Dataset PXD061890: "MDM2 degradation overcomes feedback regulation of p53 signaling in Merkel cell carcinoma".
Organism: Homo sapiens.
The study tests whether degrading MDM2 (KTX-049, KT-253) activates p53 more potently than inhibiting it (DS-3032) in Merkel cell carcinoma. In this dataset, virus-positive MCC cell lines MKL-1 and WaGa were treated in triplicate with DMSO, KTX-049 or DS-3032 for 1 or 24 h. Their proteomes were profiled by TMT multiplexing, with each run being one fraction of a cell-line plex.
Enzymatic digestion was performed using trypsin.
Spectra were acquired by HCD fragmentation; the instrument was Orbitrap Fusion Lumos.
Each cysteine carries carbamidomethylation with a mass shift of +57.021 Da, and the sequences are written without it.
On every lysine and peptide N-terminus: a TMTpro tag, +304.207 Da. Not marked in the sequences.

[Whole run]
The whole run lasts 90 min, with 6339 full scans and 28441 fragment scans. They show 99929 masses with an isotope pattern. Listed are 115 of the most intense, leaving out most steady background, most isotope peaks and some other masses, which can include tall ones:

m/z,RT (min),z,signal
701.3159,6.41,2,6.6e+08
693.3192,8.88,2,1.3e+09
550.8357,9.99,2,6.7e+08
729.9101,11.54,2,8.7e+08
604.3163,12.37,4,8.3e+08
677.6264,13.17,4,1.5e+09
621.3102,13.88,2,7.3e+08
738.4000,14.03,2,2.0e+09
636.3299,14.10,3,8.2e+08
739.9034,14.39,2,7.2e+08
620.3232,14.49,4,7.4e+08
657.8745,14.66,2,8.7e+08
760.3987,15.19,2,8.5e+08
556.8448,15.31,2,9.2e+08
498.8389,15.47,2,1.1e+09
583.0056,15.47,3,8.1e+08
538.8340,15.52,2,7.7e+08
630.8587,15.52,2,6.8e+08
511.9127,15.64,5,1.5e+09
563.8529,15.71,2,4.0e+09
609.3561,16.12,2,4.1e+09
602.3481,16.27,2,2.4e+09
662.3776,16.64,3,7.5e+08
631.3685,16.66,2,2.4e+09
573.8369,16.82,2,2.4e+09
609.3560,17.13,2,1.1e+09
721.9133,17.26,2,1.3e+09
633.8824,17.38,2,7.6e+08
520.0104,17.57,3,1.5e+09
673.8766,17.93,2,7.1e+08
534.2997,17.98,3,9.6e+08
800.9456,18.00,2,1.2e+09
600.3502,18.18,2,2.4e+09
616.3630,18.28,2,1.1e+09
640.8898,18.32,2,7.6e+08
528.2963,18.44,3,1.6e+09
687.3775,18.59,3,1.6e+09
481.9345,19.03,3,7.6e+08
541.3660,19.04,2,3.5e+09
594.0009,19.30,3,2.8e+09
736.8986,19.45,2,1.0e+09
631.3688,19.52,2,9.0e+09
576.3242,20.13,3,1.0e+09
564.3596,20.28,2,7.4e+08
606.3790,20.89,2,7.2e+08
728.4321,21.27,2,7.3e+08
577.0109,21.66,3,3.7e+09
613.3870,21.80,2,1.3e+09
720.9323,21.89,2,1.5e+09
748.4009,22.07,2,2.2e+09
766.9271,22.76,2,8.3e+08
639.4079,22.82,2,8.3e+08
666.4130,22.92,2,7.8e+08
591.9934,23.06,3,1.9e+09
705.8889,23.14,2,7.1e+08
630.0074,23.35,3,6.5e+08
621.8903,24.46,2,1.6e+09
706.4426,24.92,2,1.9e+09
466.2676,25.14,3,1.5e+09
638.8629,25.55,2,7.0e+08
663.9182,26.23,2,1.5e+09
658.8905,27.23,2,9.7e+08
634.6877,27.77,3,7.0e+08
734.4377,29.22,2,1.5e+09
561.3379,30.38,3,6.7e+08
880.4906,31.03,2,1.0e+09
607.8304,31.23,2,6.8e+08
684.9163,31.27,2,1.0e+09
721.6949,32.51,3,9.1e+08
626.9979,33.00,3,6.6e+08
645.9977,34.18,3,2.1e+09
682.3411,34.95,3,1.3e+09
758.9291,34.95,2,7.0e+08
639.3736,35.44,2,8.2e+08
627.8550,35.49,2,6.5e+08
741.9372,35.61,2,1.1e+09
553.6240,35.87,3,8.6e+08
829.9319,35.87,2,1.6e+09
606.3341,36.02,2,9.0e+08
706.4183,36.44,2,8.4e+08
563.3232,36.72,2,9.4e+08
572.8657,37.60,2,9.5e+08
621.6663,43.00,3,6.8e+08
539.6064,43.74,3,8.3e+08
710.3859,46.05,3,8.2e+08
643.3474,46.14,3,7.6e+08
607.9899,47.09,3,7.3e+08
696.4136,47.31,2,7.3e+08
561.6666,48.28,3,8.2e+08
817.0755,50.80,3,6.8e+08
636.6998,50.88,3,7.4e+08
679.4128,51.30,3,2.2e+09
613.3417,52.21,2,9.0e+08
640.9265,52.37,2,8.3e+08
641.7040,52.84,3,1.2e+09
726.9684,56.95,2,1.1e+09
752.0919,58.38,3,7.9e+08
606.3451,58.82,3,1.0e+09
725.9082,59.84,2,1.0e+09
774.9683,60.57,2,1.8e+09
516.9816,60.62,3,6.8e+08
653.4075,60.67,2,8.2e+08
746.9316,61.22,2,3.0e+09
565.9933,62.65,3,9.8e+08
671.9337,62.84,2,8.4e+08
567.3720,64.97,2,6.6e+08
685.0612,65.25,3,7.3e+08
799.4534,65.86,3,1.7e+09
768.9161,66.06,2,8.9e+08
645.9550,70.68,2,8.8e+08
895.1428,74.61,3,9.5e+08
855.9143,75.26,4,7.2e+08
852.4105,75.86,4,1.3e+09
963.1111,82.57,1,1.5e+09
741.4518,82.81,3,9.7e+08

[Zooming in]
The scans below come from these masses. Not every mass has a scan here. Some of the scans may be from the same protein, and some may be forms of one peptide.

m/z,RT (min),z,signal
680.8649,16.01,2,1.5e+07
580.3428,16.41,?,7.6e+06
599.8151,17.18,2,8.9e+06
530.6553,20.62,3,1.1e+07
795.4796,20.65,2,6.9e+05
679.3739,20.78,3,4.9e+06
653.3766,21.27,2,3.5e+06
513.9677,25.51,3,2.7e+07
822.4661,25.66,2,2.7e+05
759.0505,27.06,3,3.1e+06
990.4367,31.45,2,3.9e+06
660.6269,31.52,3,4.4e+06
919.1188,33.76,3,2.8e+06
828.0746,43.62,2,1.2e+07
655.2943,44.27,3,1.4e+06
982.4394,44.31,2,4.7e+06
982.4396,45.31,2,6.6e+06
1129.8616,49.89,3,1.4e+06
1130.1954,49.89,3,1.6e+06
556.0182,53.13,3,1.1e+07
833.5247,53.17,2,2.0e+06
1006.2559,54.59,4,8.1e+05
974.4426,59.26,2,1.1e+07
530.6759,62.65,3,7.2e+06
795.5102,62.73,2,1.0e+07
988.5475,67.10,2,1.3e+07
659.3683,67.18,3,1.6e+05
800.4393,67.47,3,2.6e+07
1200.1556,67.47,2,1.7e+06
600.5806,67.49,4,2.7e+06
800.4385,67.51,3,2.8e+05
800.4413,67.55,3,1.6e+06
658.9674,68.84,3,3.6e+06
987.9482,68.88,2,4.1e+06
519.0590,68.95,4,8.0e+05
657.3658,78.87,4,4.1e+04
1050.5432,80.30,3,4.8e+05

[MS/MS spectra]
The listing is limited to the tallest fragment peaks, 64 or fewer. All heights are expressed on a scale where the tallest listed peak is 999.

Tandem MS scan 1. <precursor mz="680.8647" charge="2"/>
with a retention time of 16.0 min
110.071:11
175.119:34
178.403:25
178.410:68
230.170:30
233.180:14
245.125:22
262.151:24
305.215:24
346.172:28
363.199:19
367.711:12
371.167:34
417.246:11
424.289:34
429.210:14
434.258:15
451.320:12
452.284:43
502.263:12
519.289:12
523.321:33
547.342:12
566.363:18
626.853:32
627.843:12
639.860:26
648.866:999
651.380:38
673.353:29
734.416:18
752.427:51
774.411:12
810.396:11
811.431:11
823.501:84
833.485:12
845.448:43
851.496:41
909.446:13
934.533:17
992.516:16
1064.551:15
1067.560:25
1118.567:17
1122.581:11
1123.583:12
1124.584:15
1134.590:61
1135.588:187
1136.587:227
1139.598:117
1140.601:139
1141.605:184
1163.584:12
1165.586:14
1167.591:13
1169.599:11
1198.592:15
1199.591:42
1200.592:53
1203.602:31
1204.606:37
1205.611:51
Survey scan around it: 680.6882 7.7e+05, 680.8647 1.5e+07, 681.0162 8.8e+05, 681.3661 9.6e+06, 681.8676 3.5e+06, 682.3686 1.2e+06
Peak identities: y1 at 175.12; y2 at 262.15; y3 at 363.20; y8 at 909.45; b1 at 452.28; b2 at 523.32; b3 at 651.38; b4 at 752.43; b5 at 851.50; y2-NH3 at 245.13; y3-NH3 at 346.17; y7-CH4SO at 774.41; y8-CH4SO at 845.45; b4-H2O at 734.42; b5-H2O at 833.49; b6-CH4SO at 934.53; a1 at 424.29; a5 at 823.50; p-CH4SO 2+ at 648.87; whole tag at 305.22
Proposed peptide: FAQTVM[Oxidation]TSR (confidence 0.90)
Protein: Interleukin-1 receptor-associated kinase 4 (IRAK4, Q9NWZ3)

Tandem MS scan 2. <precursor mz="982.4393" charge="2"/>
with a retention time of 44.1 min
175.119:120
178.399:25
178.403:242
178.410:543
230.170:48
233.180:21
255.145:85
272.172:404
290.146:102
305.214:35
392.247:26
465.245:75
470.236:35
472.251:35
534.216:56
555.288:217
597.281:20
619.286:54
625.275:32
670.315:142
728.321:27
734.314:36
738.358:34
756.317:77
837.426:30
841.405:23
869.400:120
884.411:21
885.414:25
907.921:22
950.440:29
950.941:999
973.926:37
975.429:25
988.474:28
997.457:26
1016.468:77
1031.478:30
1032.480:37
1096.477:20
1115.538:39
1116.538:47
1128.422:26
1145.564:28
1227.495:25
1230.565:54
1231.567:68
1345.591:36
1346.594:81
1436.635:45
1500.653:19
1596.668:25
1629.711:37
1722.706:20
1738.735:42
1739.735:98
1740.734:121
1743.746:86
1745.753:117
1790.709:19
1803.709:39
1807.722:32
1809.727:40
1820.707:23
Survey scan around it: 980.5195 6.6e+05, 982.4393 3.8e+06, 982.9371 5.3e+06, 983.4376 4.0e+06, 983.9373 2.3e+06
Peak identities: y1 at 175.12; y2 at 272.17; y4 at 472.25; y5 at 619.29; y6 at 734.31; b1 at 465.25; b2 at 625.28; b3 at 756.32; b4 at 869.40; b5 at 1016.47; b6 at 1115.54; b7 at 1230.57; b8 at 1345.59; y2-NH3 at 255.15; y5-CH4SO at 555.29; y6-CH4SO at 670.32; y8-CH4SO at 884.41; y9-CH4SO at 1031.48; a2 at 597.28; a3 at 728.32; a4 at 841.41; a5 at 988.47; p-CH4SO 2+ at 950.44; p-NH3 2+ at 973.93; whole tag at 305.21; y9-CH4SO M+1 at 1032.48; b6 M+1 at 1116.54; b7 M+1 at 1231.57
Proposed peptide: CCMLFVDDM[Oxidation]AEPR (confidence 0.99)
Protein: Cell cycle and apoptosis regulator protein 2 (CCAR2, Q8N163)

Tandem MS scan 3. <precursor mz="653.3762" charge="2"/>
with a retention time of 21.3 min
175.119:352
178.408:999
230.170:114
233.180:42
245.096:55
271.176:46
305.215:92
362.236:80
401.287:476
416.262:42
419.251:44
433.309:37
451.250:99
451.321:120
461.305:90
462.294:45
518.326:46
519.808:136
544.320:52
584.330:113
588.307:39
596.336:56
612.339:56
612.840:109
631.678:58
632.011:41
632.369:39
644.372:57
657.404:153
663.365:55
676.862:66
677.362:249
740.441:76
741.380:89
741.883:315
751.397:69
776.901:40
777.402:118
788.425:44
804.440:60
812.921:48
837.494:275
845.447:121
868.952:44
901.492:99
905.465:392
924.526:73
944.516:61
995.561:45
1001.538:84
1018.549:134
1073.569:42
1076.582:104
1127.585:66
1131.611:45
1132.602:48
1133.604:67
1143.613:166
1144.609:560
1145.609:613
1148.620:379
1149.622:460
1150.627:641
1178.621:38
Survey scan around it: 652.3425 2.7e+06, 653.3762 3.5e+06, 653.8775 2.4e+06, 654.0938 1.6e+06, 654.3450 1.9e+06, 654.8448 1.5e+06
Peak identities: y1 at 175.12; y3 at 401.29; y8 at 788.43; y9 at 845.45; y10 at 944.52; b1 at 362.24; b2 at 461.31; b3 at 518.33; b5 at 632.37; b8 at 905.47; b9 at 1018.55; y2-NH3 at 271.18; a2 at 433.31; p-H2O 2+ at 644.37; whole tag at 305.22
Proposed peptide: GVGGGSADLIR (confidence 0.99)
Protein: Ral guanine nucleotide dissociation stimulator-like 2 (RGL2, O15211)

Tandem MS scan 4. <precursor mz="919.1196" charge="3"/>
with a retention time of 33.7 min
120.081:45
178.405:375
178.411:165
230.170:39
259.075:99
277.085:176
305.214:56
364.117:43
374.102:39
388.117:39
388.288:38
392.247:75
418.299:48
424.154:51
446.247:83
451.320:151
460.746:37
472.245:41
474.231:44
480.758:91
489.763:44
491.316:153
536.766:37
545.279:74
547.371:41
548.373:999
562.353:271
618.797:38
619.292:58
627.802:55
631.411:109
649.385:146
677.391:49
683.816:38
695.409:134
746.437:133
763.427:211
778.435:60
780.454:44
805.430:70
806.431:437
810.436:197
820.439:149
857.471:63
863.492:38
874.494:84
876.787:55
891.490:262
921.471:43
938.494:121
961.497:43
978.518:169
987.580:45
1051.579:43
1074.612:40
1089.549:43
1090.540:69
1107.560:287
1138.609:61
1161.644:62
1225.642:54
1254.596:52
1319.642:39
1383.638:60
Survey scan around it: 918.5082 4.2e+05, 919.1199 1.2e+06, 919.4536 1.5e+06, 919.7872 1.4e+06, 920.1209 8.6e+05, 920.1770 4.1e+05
Peak identities: y1 at 451.32; y2 at 548.37; y3 at 695.41; y4 at 810.44; y5 at 938.49; y6 at 1051.58; y7 at 1138.61; y8 at 1225.64; b1 at 392.25; b2 at 491.32; b3 at 562.35; b4 at 649.39; b5 at 763.43; b6 at 891.49; b7 at 978.52; b8 at 1107.56; b9 at 1254.60; b10 at 1383.64; y3-CH4SO at 631.41; y4-CH4SO at 746.44; y5-CH4SO at 874.49; y5-NH3 at 921.47; y5-H2O 2+ at 460.75; y6-CH4SO at 987.58; y7-CH4SO at 1074.61; y8-CH4SO at 1161.64; b7-NH3 at 961.50; b8-H2O at 1089.55; b8-NH3 at 1090.54; b10-CH4SO at 1319.64; a6 at 863.49; EM[Oxidation]-H2O internal at 259.08; EM[Oxidation] internal at 277.09; SEM[Oxidation] internal at 364.12; M[Oxidation]EF internal at 424.15; Imm-F at 120.08; whole tag at 305.21
Proposed peptide: SVASNQSEM[Oxidation]EFSSLQDM[Oxidation]PK (confidence 0.99)
Protein: Cell cycle and apoptosis regulator protein 2 (CCAR2, Q8N163)

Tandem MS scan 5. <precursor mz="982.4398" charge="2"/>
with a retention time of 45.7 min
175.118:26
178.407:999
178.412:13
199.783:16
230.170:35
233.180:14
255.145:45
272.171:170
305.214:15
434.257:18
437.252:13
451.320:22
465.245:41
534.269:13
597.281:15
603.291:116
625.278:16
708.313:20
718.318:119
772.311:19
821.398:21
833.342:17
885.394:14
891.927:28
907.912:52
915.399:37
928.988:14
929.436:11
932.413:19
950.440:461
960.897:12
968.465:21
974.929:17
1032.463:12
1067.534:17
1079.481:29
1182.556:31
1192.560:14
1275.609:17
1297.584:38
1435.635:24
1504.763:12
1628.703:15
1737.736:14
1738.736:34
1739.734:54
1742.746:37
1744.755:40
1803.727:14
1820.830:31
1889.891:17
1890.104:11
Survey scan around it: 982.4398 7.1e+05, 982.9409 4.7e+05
Same precursor as scan 2, but 2 min later. A modification may sit on another residue here, which would move the fragments between the two sites. Recurring here: scan 2's b1, b2, y1 and y2.
Peak identities: y1 at 175.12; y2 at 272.17; y5 at 603.29; y6 at 718.32; y7 at 833.34; y8 at 932.41; y9 at 1079.48; y10 at 1192.56; b1 at 465.25; b2 at 625.28; b3 at 772.31; b4 at 885.39; b5 at 1032.46; y2-NH3 at 255.15; y11-CH4SO at 1275.61; y12-CH4SO at 1435.64; b3-CH4SO at 708.31; b4-CH4SO at 821.40; b5-CH4SO at 968.47; b6-CH4SO at 1067.53; b7-CH4SO at 1182.56; b8-CH4SO at 1297.58; b11-CH4SO at 1628.70; a1 at 437.25; a2 at 597.28; p-CH4SO 2+ at 950.44; whole tag at 305.21
Proposed peptide: CCM[Oxidation]LFVDDMAEPR (confidence 0.99)
Protein: Cell cycle and apoptosis regulator protein 2 (CCAR2, Q8N163)

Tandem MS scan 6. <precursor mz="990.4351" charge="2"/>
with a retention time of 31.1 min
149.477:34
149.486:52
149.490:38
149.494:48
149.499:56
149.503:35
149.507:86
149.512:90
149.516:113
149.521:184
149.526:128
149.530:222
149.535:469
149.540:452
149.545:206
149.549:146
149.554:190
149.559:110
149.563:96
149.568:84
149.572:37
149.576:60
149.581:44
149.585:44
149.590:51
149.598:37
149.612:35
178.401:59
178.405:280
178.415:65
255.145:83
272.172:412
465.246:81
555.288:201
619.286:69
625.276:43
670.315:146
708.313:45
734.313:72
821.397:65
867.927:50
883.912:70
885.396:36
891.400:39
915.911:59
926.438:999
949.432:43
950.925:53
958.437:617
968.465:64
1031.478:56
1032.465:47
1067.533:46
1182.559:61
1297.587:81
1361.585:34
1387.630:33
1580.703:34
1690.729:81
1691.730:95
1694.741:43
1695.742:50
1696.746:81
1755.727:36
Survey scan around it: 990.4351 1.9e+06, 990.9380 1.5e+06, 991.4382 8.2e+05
Compared with scan 5, the neutral mass is about 15.99 Da heavier. The peaks in common include scan 5's b1, b2, b4, b5 and y2. Moved by the same mass: scan 5's y5 to 619.29, y6 to 734.31.
Peak identities: y2 at 272.17; y5 at 619.29; y6 at 734.31; b1 at 465.25; b2 at 625.28; b4 at 885.40; b5 at 1032.47; b8 at 1361.59; y2-NH3 at 255.15; y5-CH4SO at 555.29; y6-CH4SO at 670.32; y9-CH4SO at 1031.48; b3-CH4SO at 708.31; b4-CH4SO at 821.40; b5-CH4SO at 968.47; b6-CH4SO at 1067.53; b7-CH4SO at 1182.56; b8-CH4SO at 1297.59; p-CH4SO 2+ at 958.44
Proposed peptide: CCM[Oxidation]LFVDDM[Oxidation]AEPR (confidence 0.90)
Protein: Cell cycle and apoptosis regulator protein 2 (CCAR2, Q8N163)

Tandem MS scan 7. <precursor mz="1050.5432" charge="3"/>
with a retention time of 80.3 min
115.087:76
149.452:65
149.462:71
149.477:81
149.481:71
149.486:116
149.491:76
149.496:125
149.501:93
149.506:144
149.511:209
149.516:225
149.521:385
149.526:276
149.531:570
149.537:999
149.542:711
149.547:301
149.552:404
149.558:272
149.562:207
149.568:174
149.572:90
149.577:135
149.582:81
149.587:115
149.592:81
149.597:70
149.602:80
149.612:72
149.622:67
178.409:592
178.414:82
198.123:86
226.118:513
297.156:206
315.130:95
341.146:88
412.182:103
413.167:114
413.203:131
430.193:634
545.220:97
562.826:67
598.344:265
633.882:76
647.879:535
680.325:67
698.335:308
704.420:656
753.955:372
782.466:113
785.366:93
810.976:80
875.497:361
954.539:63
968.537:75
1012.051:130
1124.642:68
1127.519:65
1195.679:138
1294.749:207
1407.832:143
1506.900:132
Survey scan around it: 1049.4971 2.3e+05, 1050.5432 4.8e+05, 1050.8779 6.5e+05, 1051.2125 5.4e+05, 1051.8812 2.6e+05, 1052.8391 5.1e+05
Peak identities: y4 at 430.19; y5 at 545.22; y11 at 1127.52; b4 at 1124.64; b4 2+ at 562.83; b5 at 1195.68; b5 2+ at 598.34; b6 at 1294.75; b6 2+ at 647.88; b7 at 1407.83; b7 2+ at 704.42; b8 at 1506.90; b8 2+ at 753.96; b9 2+ at 782.47; b10 2+ at 810.98; b11 2+ at 875.50; b12 2+ at 968.54; b13 2+ at 1012.05; y3-H2O at 315.13; y4-H2O at 412.18; y4-NH3 at 413.17; PQA internal at 297.16; DPQ internal at 341.15; PSLD internal at 413.20
Proposed peptide: KEEEAVLVGGEWSPSLDGLDPQAD (confidence 0.99)
Protein: Cell cycle and apoptosis regulator protein 2 (CCAR2, Q8N163)

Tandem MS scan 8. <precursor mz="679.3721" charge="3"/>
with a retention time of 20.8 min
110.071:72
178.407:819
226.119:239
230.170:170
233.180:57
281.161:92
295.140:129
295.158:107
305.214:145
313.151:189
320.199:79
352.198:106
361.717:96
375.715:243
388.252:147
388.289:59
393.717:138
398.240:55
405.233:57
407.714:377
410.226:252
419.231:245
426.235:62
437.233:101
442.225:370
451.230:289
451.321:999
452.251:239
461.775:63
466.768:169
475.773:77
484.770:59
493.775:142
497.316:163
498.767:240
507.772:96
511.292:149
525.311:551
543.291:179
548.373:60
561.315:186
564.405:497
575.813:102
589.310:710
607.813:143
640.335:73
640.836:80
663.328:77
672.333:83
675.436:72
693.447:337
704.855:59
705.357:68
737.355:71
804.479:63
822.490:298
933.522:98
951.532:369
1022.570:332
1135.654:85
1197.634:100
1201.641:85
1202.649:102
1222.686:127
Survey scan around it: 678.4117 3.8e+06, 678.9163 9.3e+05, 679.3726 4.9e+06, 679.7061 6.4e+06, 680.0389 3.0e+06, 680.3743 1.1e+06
Peak identities: y1 at 451.32; y2 at 564.41; y3 at 693.45; y4 at 822.49; y5 at 951.53; y6 at 1022.57; y7 at 1135.65; y8 at 1222.69; b1 at 452.25; b2 at 589.31; b2 2+ at 295.16; b4 2+ at 407.71; b5 2+ at 451.23; b6 2+ at 507.77; b7 2+ at 543.29; b8 2+ at 607.81; b9 2+ at 672.33; y3-H2O at 675.44; y4-H2O at 804.48; y5-H2O at 933.52; b2-CH4SO at 525.31; b5-H2O 2+ at 442.23; b6-H2O 2+ at 498.77; b9-H2O 2+ at 663.33; a2 at 561.32; PQ internal at 226.12; PQS-H2O internal at 295.14; PQS internal at 313.15; PQSL internal at 426.24; Imm-H at 110.07; whole tag at 305.21
Proposed peptide: M[Oxidation]HPQSLAEEEIK (confidence 0.99)
Protein: Isoform 5 of MYND-type zinc finger-containing chromatin reader ZMYND8 (ZMYND8, Q9ULU4-5) (or a close relative)

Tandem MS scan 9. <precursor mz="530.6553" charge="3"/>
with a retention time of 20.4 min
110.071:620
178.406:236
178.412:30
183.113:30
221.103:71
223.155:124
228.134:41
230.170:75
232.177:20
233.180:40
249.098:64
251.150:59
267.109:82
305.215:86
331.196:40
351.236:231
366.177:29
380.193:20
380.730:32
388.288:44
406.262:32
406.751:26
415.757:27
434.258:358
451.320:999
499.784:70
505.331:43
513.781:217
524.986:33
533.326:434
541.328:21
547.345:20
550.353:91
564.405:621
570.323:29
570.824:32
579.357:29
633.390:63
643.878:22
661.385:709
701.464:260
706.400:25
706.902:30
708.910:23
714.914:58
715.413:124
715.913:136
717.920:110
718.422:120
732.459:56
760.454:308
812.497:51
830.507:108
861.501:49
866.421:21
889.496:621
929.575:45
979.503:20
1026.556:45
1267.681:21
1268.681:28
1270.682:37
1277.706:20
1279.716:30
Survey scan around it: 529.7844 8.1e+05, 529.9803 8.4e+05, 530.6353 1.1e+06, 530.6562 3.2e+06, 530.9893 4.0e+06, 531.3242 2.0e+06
Peak identities: y1 at 451.32; y2 at 564.41; y3 at 701.46; y3 2+ at 351.24; y4 at 830.51; y4 2+ at 415.76; y5 at 929.58; b1 at 434.26; b2 at 533.33; b3 at 661.39; b4 at 760.45; b5 at 889.50; b6 at 1026.56; b6 2+ at 513.78; b7 2+ at 570.32; y4-H2O at 812.50; y4-H2O 2+ at 406.75; a1 at 406.26; a2 at 505.33; a3 at 633.39; a4 at 732.46; a5 at 861.50; p-NH3 3+ at 524.99; HI-CO internal at 223.16; VQ internal at 228.13; EH-H2O internal at 249.10; HI internal at 251.15; EH internal at 267.11; VEH internal at 366.18; EHI internal at 380.19; Imm-H at 110.07; whole tag at 305.22; b7 2+ M+1 at 570.82
Proposed peptide: EVQVEHIK (confidence 0.99)
Protein: Carboxymethylenebutenolidase homolog (CMBL, Q96DG6)

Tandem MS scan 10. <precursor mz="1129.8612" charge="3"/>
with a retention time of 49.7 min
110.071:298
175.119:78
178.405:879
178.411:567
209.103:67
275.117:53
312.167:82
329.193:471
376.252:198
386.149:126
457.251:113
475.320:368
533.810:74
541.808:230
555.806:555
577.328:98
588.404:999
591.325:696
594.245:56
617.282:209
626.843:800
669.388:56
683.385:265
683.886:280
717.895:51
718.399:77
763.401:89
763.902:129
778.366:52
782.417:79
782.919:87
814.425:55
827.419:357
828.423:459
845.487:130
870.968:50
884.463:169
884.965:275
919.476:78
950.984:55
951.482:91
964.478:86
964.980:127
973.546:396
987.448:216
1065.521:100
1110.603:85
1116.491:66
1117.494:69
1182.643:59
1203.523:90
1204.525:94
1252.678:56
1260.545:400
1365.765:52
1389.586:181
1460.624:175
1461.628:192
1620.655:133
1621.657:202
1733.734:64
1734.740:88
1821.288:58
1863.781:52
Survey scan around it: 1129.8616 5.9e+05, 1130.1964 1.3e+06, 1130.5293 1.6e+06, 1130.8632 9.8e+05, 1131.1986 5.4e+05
Peak identities: y1 at 175.12; y3 at 329.19; y4 at 457.25; y5 at 617.28; y7 at 827.42; y8 at 987.45; y9 at 1116.49; y10 at 1203.52; y11 at 1260.55; y12 at 1389.59; y13 at 1460.62; y14 at 1620.66; y15 at 1733.73; b1 at 376.25; b2 at 475.32; b3 at 588.40; b5 at 845.49; b6 at 973.55; b7 at 1110.60; b7 2+ at 555.81; b8 2+ at 591.33; b9 at 1252.68; b9 2+ at 626.84; b10 at 1365.77; b10 2+ at 683.39; b11 2+ at 763.40; b13 2+ at 884.46; b14 2+ at 964.48; y3-NH3 at 312.17; HA internal at 209.10; PCQ internal at 386.15; PCQHA internal at 594.25; Imm-H at 110.07; b10 2+ M+1 at 683.89; b11 2+ M+1 at 763.90; b13 2+ M+1 at 884.97; b14 2+ M+1 at 964.98; y9 M+1 at 1117.49; y10 M+1 at 1204.53; y13 M+1 at 1461.63; y14 M+1 at 1621.66; y15 M+1 at 1734.74
Proposed peptide: AVLPCQHAALCELCAEGSECPICQPGR (confidence 0.99)
Protein: RING finger protein unkempt homolog (UNK, Q9C0B0)

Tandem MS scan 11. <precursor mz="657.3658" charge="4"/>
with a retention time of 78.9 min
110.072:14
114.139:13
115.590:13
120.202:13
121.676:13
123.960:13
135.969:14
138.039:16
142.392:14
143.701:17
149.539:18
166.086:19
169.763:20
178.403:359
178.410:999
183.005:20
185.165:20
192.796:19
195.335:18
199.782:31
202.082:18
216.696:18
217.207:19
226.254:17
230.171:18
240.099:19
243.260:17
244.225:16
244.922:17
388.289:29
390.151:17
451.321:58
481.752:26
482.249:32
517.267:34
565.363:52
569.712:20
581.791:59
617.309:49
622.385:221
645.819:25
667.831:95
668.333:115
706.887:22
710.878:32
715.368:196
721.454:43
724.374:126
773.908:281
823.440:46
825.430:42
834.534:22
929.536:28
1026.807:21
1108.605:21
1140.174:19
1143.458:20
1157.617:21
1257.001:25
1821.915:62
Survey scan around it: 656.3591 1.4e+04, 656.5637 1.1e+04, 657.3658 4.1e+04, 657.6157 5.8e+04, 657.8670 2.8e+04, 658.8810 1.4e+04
Peak identities: y1 at 451.32; y2 at 565.36; y3 at 622.39; y4 at 721.45; y5 at 834.53; b4 at 825.43; b5 2+ at 481.75; b6 2+ at 517.27; b7 2+ at 581.79; b8 2+ at 617.31; b9 2+ at 667.83; b10 2+ at 724.37; b11 2+ at 773.91; b12 2+ at 823.44; b10-H2O 2+ at 715.37; Imm-H at 110.07; b5 2+ M+1 at 482.25; b9 2+ M+1 at 668.33
Proposed peptide: ELYDHAEATIVVM[Oxidation]LVGNK (confidence 0.99)
Protein: Ras-related protein Rab-25 (RAB25, P57735)

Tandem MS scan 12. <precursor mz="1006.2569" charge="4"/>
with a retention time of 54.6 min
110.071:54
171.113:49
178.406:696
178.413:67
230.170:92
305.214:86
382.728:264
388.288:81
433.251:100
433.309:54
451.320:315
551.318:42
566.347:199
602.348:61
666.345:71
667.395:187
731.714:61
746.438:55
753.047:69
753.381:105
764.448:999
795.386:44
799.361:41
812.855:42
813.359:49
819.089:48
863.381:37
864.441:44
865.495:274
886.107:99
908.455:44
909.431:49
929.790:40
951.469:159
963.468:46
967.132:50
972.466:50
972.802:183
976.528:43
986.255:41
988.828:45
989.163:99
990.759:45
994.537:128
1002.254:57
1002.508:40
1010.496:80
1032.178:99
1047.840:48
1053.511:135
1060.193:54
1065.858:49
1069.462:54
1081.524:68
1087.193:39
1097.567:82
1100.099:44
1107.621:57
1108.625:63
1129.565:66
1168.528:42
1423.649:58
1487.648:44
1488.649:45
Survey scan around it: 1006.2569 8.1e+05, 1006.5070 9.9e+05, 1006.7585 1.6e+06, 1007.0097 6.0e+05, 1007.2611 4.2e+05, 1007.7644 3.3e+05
Peak identities: y1 at 451.32; y2 at 566.35; y3 at 667.40; y4 at 764.45; y4 2+ at 382.73; y5 at 865.50; y5 2+ at 433.25; y6 at 994.54; y7 at 1107.62; b2 at 551.32; b3 at 666.35; b4 at 795.39; b5 at 909.43; b6 at 1069.46; b7 at 1168.53; b10 at 1487.65; b11 2+ at 812.86; b12 2+ at 863.38; b14 3+ at 753.05; b20 3+ at 972.47; y1-H2O at 433.31; y4-H2O at 746.44; y6-H2O at 976.53; b3-CH4SO at 602.35; b10-CH4SO at 1423.65; Imm-H at 110.07; whole tag at 305.21; b14 3+ M+1 at 753.38; b11 2+ M+1 at 813.36; y7 M+1 at 1108.63; b10 M+1 at 1488.65
Proposed peptide: M[Oxidation]VDENCVGFDHTVKPVSDMELETPTDK (confidence 0.99)
Protein: Multifunctional protein CAD (CAD, P27708)

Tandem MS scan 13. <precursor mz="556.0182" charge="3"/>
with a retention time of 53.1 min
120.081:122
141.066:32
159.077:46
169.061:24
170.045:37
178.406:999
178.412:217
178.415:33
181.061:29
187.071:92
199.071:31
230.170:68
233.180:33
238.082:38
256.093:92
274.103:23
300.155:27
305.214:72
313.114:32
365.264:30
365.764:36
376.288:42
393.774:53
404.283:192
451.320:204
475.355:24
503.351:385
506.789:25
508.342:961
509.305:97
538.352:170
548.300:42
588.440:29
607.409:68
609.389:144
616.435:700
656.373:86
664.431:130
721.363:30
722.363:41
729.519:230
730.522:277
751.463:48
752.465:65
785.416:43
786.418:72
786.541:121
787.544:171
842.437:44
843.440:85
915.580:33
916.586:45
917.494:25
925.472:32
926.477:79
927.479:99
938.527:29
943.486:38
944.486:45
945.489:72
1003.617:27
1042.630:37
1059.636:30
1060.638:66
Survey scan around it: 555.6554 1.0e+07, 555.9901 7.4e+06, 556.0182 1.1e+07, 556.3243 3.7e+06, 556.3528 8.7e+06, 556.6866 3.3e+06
Peak identities: y1 at 451.32; y2 at 508.34; y3 at 607.41; y4 at 664.43; y5 at 751.46; b1 at 404.28; b2 at 503.35; b3 at 616.44; b4 at 729.52; b5 at 786.54; b6 at 915.58; b8 at 1059.64; a1 at 376.29; a2 at 475.36; a3 at 588.44; GE-CO internal at 159.08; GE-H2O internal at 169.06; GE internal at 187.07; GES-H2O internal at 256.09; GES internal at 274.10; IGE internal at 300.16; whole tag at 305.21
Proposed peptide: VVLIGESGVGK (confidence 0.99)
Protein: Ras-related protein Rab-25 (RAB25, P57735)
Further peaks fit a co-eluting peptide: GFFEGTIASK (3+, m/z 555.66): b2 at 509.31; y2 at 538.35; y3 at 609.39; b3 at 656.37; b4 at 785.42; b5 at 842.44; b6 at 943.49

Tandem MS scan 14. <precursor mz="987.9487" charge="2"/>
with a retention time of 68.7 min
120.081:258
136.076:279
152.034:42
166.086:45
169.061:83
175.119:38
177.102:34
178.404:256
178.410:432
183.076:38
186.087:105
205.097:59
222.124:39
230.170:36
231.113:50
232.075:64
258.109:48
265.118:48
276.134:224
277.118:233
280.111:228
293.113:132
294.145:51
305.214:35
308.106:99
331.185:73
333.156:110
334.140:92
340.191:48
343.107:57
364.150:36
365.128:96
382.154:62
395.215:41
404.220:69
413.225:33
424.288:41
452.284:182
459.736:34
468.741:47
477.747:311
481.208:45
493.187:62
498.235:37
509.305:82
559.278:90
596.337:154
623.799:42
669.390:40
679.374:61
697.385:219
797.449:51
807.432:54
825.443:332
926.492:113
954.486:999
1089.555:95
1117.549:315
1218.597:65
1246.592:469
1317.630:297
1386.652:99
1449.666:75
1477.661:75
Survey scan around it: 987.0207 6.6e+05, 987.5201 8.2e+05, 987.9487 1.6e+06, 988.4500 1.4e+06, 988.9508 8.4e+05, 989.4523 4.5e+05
Peak identities: y1 at 166.09; y2 at 294.15; y4 at 498.24; b1 at 452.28; b2 at 509.31; b3 at 596.34; b4 at 697.39; b5 at 825.44; b6 at 954.49; b7 at 1117.55; b8 at 1246.59; b9 at 1317.63; b10 at 1477.66; y2-H2O at 276.13; y2-NH3 at 277.12; y3-H2O at 333.16; y3-NH3 at 334.14; y4-NH3 at 481.21; b4-H2O at 679.37; b5-H2O at 807.43; a1 at 424.29; a4 at 669.39; a5 at 797.45; a6 at 926.49; a7 at 1089.56; a8 at 1218.60; a10 at 1449.67; FG-CO internal at 177.10; GQ internal at 186.09; FG internal at 205.10; AC internal at 232.08; QE internal at 258.11; EY-CO internal at 265.12; CF-CO internal at 280.11; EY internal at 293.11; CF internal at 308.11; YEA internal at 364.15; CFG internal at 365.13; CFGQ internal at 493.19; Imm-F at 120.08; Imm-Y at 136.08; whole tag at 305.21
Proposed peptide: FGSTQEYEACFGQF (confidence 0.99)
Protein: Multifunctional protein CAD (CAD, P27708)

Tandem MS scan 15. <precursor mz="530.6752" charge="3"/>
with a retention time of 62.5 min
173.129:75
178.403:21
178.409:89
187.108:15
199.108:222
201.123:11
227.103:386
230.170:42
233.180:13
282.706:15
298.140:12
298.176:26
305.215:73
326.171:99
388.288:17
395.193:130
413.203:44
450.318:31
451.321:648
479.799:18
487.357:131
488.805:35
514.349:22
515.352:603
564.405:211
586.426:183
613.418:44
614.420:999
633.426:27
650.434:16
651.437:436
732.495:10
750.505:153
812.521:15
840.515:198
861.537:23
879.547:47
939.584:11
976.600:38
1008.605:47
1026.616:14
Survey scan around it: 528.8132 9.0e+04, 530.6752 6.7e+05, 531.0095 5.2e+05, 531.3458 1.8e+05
Peak identities: y1 at 451.32; y2 at 564.41; y2 2+ at 282.71; y3 at 651.44; y4 at 750.51; y5 at 879.55; y6 at 976.60; y6 2+ at 488.81; b2 at 515.35; b3 at 614.42; b5 at 840.52; b6 at 939.58; b7 at 1026.62; y3-H2O at 633.43; y4-H2O at 732.50; y5-H2O at 861.54; y6-H2O 2+ at 479.80; b7-H2O at 1008.61; a2 at 487.36; a3 at 586.43; a5 at 812.52; SI-CO internal at 173.13; VS internal at 187.11; PE-CO internal at 199.11; SI internal at 201.12; PE internal at 227.10; VPE internal at 326.17; PEVS internal at 413.20; whole tag at 305.22
Proposed peptide: PLVPEVSIK (confidence 0.99)
Protein: Multifunctional protein CAD (CAD, P27708)

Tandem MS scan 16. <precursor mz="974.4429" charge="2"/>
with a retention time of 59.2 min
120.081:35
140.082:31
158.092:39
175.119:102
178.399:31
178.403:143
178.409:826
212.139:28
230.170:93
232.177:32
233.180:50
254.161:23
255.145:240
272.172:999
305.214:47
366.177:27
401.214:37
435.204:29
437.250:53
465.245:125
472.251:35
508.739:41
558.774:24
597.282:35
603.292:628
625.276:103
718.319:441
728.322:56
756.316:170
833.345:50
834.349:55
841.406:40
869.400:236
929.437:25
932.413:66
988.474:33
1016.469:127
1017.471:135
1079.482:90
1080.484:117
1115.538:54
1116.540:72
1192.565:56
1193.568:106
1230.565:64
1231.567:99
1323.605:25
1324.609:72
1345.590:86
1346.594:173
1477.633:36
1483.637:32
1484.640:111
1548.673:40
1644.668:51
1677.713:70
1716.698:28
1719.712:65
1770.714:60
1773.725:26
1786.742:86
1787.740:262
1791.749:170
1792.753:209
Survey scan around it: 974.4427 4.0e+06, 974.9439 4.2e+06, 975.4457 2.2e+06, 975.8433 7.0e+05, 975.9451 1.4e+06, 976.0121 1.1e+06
Against scan 2, the neutral mass is about 15.99 Da lighter. Shared peaks include that scan's b4, b5, b6, b7, b8, y1, y2 and y4. Moved by the same mass: scan 2's y5 to 603.29, y6 to 718.32.
Peak identities: y1 at 175.12; y2 at 272.17; y3 at 401.21; y4 at 472.25; y5 at 603.29; y6 at 718.32; y7 at 833.35; y8 at 932.41; y9 at 1079.48; y10 at 1192.57; y11 at 1323.61; y12 at 1483.64; b1 at 465.25; b2 at 625.28; b3 at 756.32; b4 at 869.40; b5 at 1016.47; b6 at 1115.54; b7 at 1230.57; b8 at 1345.59; y1-NH3 at 158.09; y2-H2O at 254.16; y2-NH3 at 255.15; a1 at 437.25; a2 at 597.28; a3 at 728.32; a4 at 841.41; a5 at 988.47; Imm-F at 120.08; whole tag at 305.21; b5 M+1 at 1017.47; y9 M+1 at 1080.48; b6 M+1 at 1116.54
Proposed peptide: CCMLFVDDMAEPR (confidence 0.99)
Protein: Cell cycle and apoptosis regulator protein 2 (CCAR2, Q8N163)

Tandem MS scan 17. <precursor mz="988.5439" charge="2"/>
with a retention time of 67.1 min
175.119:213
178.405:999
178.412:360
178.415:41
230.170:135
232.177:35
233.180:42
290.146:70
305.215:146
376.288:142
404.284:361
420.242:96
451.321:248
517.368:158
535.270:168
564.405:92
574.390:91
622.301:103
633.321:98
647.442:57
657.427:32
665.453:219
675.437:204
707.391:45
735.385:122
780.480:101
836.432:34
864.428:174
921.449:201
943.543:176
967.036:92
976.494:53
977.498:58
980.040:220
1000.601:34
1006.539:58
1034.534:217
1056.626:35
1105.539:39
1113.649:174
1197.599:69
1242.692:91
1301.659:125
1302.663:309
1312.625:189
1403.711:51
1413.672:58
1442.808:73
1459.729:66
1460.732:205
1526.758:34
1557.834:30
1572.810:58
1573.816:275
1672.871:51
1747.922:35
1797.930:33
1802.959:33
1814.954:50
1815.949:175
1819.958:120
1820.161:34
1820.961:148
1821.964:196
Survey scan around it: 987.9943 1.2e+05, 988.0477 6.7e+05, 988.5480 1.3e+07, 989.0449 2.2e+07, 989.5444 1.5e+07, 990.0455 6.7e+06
Peak identities: y1 at 175.12; y2 at 290.15; y5 at 633.32; y8 at 976.49; y9 at 1105.54; y11 at 1301.66; y13 at 1459.73; y14 at 1572.81; b1 at 404.28; b2 at 517.37; b3 at 574.39; b4 at 675.44; b7 at 1000.60; b4-H2O at 657.43; a1 at 376.29; a4 at 647.44; p-NH3 2+ at 980.04; whole tag at 305.22; y8 M+1 at 977.50
Proposed peptide: VLGTPVETIELTEDR (confidence 0.99)
Protein: Multifunctional protein CAD (CAD, P27708)

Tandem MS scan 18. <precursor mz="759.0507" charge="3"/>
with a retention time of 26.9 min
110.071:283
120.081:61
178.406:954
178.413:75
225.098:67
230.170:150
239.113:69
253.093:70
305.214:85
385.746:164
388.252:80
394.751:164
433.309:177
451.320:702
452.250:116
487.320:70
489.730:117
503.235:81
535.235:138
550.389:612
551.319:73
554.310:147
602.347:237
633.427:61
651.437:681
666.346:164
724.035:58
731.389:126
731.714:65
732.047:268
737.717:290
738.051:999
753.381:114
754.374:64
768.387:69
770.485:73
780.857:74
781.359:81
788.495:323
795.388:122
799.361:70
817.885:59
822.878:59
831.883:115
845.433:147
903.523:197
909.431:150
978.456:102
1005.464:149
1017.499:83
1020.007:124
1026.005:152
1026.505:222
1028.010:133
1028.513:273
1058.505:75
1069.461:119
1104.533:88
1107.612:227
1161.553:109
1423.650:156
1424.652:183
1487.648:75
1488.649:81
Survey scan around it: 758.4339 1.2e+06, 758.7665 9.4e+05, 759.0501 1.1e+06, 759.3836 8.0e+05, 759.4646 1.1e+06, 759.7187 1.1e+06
Compared with scan 12, this peptide measures about 1746.87 Da lighter. Shared peaks include scan 12's b2, b3, b4, b5, b6, b10 and y1.
Peak identities: y1 at 451.32; y2 at 550.39; y3 at 651.44; y4 at 788.50; y4 2+ at 394.75; y5 at 903.52; y7 at 1107.61; y7 2+ at 554.31; b1 at 452.25; b2 at 551.32; b3 at 666.35; b4 at 795.39; b5 at 909.43; b6 at 1069.46; b10 at 1487.65; y1-H2O at 433.31; y3-H2O at 633.43; y4-H2O at 770.49; y4-H2O 2+ at 385.75; b2-CH4SO at 487.32; b3-CH4SO at 602.35; b4-CH4SO at 731.39; b5-CH4SO at 845.43; b6-CH4SO at 1005.46; b7-CH4SO at 1104.53; b8-CH4SO at 1161.55; b10-CH4SO at 1423.65; p-CH4SO 3+ at 737.72; p-NH3 3+ at 753.38; DH-CO internal at 225.10; HT internal at 239.11; DH internal at 253.09; Imm-H at 110.07; Imm-F at 120.08; whole tag at 305.21; b10-CH4SO M+1 at 1424.65; b10 M+1 at 1488.65
Proposed peptide: M[Oxidation]VDENCVGFDHTVK (confidence 0.99)
Protein: Multifunctional protein CAD (CAD, P27708)

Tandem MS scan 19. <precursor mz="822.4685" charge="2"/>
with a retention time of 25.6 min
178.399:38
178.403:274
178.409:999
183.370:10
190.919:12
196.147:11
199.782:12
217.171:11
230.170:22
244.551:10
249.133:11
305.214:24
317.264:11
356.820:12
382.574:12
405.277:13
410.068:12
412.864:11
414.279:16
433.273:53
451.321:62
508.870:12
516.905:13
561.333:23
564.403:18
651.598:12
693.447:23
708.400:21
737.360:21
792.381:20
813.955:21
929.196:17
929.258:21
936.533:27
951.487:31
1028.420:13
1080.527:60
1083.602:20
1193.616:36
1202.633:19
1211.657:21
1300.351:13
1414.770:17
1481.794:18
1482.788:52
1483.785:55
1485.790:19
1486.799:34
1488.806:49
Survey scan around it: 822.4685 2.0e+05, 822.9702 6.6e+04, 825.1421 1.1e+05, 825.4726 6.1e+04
Peak identities: y1 at 451.32; y2 at 564.40; y3 at 693.45; y5 at 936.53; y6 at 1083.60; y7 at 1211.66; b1 at 433.27; b2 at 561.33; b3 at 708.40; b5 at 951.49; b6 at 1080.53; b7 at 1193.62; a1 at 405.28; p-NH3 2+ at 813.96; whole tag at 305.21
Proposed peptide: QQFDQEIK (confidence 0.99)
Protein: Interleukin-1 receptor-associated kinase 4 (IRAK4, Q9NWZ3)

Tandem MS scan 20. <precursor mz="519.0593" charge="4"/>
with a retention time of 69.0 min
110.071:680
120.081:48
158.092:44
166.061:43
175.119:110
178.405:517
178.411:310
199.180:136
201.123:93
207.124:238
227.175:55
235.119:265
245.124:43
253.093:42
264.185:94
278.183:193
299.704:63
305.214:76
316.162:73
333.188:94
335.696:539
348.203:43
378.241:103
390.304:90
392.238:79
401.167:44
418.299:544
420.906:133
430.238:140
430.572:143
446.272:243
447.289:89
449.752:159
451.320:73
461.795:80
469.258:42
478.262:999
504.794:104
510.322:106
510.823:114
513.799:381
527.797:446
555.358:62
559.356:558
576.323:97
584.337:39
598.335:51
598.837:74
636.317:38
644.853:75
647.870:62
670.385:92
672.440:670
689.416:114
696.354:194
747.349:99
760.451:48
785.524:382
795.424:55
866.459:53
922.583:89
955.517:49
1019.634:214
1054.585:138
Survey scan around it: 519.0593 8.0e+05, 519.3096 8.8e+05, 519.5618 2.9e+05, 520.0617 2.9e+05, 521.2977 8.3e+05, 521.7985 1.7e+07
Peak identities: y1 at 175.12; y3 at 333.19; y4 at 446.27; y5 at 559.36; y6 at 672.44; y7 at 785.52; y8 at 922.58; y8 2+ at 461.80; y9 at 1019.63; y9 2+ at 510.32; b1 at 418.30; b2 at 555.36; b2 2+ at 278.18; b3 at 670.39; b3 2+ at 335.70; b4 2+ at 392.24; b5 2+ at 449.75; b6 at 955.52; b6 2+ at 478.26; b7 at 1054.59; b7 2+ at 527.80; b8 2+ at 576.32; b9 2+ at 644.85; b9 3+ at 430.24; y1-NH3 at 158.09; y2-NH3 at 245.12; y3-NH3 at 316.16; b6-H2O 2+ at 469.26; a1 at 390.30; LI-CO internal at 199.18; PH-CO internal at 207.12; LI internal at 227.18; PH internal at 235.12; HD internal at 253.09; PHL internal at 348.20; DIDG internal at 401.17; Imm-H at 110.07; whole tag at 305.21; b9 3+ M+1 at 430.57; y9 2+ M+1 at 510.82
Proposed peptide: LHDIDGVPHLILIASR (confidence 0.99)
Protein: N-lysine methyltransferase KMT5A (KMT5A, Q9NQR1)

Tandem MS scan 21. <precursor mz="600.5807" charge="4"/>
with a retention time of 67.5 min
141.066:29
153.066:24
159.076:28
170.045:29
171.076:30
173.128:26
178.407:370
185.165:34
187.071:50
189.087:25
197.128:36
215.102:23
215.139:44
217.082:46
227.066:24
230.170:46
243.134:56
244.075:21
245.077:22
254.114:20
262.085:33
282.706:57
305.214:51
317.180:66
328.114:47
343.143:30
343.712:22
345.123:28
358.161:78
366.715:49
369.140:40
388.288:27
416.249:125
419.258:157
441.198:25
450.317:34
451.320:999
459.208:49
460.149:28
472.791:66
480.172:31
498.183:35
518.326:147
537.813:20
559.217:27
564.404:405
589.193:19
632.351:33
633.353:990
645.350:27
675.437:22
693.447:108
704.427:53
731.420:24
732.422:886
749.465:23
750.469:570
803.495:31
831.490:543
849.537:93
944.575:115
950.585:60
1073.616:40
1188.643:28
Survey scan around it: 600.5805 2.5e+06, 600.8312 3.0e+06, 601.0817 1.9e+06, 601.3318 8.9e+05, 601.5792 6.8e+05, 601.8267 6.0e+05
Peak identities: y1 at 451.32; y2 at 564.40; y2 2+ at 282.71; y3 at 693.45; y4 at 750.47; y5 at 849.54; y6 at 950.59; b1 at 419.26; b2 at 518.33; b3 at 633.35; b4 at 732.42; b5 at 831.49; b6 at 944.58; b7 at 1073.62; b8 at 1188.64; y3-H2O at 675.44; a4 at 704.43; a5 at 803.50; GE-CO internal at 159.08; GE internal at 187.07; DT-CO internal at 189.09; VD internal at 215.10; LE-CO internal at 215.14; DT internal at 217.08; ED-H2O internal at 227.07; LE internal at 243.13; TC-H2O internal at 244.08; ED internal at 245.08; TC internal at 262.09; LED internal at 358.16; LEDT internal at 459.21; whole tag at 305.21
Proposed peptide: NVDVVLEDTCTVGEIK (confidence 0.99)
Protein: FAS-associated factor 1 (FAF1, Q9UNN5)

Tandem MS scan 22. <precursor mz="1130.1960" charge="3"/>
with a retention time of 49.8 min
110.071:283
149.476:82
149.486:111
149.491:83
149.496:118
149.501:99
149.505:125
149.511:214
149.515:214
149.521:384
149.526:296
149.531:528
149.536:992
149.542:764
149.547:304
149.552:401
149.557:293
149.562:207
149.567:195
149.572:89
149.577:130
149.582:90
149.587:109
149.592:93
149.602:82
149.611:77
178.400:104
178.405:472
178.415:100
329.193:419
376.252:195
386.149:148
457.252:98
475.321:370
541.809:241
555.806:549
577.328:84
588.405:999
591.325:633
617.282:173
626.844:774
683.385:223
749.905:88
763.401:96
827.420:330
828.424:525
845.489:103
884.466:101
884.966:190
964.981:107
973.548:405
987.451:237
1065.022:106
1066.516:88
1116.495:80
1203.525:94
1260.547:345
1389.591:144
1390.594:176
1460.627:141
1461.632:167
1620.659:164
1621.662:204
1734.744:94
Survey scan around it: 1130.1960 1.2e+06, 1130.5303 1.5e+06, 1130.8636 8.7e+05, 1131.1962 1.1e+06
Peak identities: y3 at 329.19; y4 at 457.25; y5 at 617.28; y7 at 827.42; y8 at 987.45; y9 at 1116.50; y10 at 1203.53; y11 at 1260.55; y12 at 1389.59; y13 at 1460.63; y14 at 1620.66; b1 at 376.25; b2 at 475.32; b3 at 588.41; b5 at 845.49; b6 at 973.55; b7 2+ at 555.81; b8 2+ at 591.33; b9 2+ at 626.84; b10 2+ at 683.39; b11 2+ at 763.40; b13 2+ at 884.47; PCQ internal at 386.15; Imm-H at 110.07; y7 M+1 at 828.42; b13 2+ M+1 at 884.97; y12 M+1 at 1390.59; y13 M+1 at 1461.63; y14 M+1 at 1621.66
Proposed peptide: AVLPCQHAALCELCAEGSECPICQPGR as its M+1 isotope (confidence 0.99)
Protein: RING finger protein unkempt homolog (UNK, Q9C0B0)

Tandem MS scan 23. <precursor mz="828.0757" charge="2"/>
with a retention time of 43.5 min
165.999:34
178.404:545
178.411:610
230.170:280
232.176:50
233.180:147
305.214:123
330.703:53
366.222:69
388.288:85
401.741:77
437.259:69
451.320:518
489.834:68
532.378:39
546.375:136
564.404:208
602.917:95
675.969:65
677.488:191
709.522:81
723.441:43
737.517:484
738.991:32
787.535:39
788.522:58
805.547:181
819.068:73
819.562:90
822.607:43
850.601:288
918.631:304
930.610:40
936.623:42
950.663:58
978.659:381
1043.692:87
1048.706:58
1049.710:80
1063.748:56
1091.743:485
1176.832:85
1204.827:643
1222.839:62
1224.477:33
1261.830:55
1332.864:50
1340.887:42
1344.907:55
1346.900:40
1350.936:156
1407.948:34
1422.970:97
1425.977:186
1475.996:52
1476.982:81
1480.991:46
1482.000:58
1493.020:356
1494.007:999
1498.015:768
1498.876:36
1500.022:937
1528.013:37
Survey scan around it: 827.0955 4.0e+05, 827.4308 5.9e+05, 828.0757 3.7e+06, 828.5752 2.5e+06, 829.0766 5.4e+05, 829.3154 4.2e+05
Peak identities: y1 at 451.32; y2 at 564.40; y5 at 805.55; y6 at 918.63; b1 at 737.52; b2 at 850.60; b5 at 1091.74; b5 2+ at 546.38; b6 at 1204.83; b6 2+ at 602.92; y5-NH3 at 788.52; a1 at 709.52; a2 at 822.61; a5 at 1063.75; a6 at 1176.83; p-H2O 2+ at 819.07; p-NH3 2+ at 819.56; whole tag at 305.21
Proposed peptide: KLAVAIK (confidence 0.25); alternatively something unlisted (confidence 0.75)
Protein: Interleukin-1 receptor-associated kinase 4 (IRAK4, Q9NWZ3), if the peptide is right

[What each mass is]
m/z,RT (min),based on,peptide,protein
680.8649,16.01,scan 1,FAQTVM[Oxidation]TSR,IRAK4
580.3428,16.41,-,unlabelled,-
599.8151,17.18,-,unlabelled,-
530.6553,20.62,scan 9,EVQVEHIK,CMBL
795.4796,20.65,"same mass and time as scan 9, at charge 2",EVQVEHIK,CMBL
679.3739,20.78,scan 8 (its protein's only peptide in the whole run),M[Oxidation]HPQSLAEEEIK,ZMYND8 (or a close relative) (rests on one peptide)
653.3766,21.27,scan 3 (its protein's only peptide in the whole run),GVGGGSADLIR,RGL2 (rests on one peptide)
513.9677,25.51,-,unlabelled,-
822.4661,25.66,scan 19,QQFDQEIK,IRAK4
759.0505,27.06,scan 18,M[Oxidation]VDENCVGFDHTVK,CAD
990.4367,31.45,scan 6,CCM[Oxidation]LFVDDM[Oxidation]AEPR,CCAR2
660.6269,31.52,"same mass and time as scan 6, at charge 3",CCM[Oxidation]LFVDDM[Oxidation]AEPR,CCAR2
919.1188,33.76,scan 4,SVASNQSEM[Oxidation]EFSSLQDM[Oxidation]PK,CCAR2
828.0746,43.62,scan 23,KLAVAIK (only a guess),"IRAK4, if the peptide is right"
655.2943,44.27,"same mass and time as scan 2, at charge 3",CCMLFVDDM[Oxidation]AEPR,CCAR2
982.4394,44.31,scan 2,CCMLFVDDM[Oxidation]AEPR,CCAR2
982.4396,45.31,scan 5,CCM[Oxidation]LFVDDMAEPR,CCAR2
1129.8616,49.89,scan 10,AVLPCQHAALCELCAEGSECPICQPGR,UNK
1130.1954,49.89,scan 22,AVLPCQHAALCELCAEGSECPICQPGR as its M+1 isotope,UNK
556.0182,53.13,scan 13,VVLIGESGVGK,RAB25
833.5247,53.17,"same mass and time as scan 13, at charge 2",VVLIGESGVGK,RAB25
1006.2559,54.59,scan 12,M[Oxidation]VDENCVGFDHTVKPVSDMELETPTDK,CAD
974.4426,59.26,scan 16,CCMLFVDDMAEPR,CCAR2
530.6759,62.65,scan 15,PLVPEVSIK,CAD
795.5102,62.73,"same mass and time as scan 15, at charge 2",PLVPEVSIK,CAD
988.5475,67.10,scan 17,VLGTPVETIELTEDR,CAD
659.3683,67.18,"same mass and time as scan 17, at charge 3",VLGTPVETIELTEDR,CAD
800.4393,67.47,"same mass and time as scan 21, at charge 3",NVDVVLEDTCTVGEIK,FAF1
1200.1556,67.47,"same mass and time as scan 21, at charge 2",NVDVVLEDTCTVGEIK,FAF1
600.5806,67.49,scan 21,NVDVVLEDTCTVGEIK,FAF1
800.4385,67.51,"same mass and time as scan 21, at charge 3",NVDVVLEDTCTVGEIK,FAF1
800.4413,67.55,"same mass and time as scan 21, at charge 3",NVDVVLEDTCTVGEIK,FAF1
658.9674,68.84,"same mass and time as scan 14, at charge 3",FGSTQEYEACFGQF,CAD
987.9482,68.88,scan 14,FGSTQEYEACFGQF,CAD
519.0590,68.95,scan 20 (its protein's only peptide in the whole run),LHDIDGVPHLILIASR,KMT5A (rests on one peptide)
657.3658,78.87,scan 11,ELYDHAEATIVVM[Oxidation]LVGNK,RAB25
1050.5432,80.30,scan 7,KEEEAVLVGGEWSPSLDGLDPQAD,CCAR2

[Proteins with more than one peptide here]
- Scans 1 and 19: 2 peptides of Interleukin-1 receptor-associated kinase 4 (IRAK4, Q9NWZ3). These scans cover residues 228-235 and 339-347 of its 460 residues. Scan 23 may belong here too.
- Scans 2, 4, 5, 6, 7 and 16: 3 peptides of Cell cycle and apoptosis regulator protein 2 (CCAR2, Q8N163). These scans cover residues 324-336, 353-376 and 675-693 of its 923 residues.
- Scans 11 and 13: 2 peptides of Ras-related protein Rab-25 (RAB25, P57735). These scans cover residues 15-25 and 109-126 of its 213 residues.
- Scans 12, 14, 15, 17 and 18: 5 peptides of Multifunctional protein CAD (CAD, P27708). These scans cover residues 157-165, 501-515, 782-808 and 2152-2165 of its 2225 residues.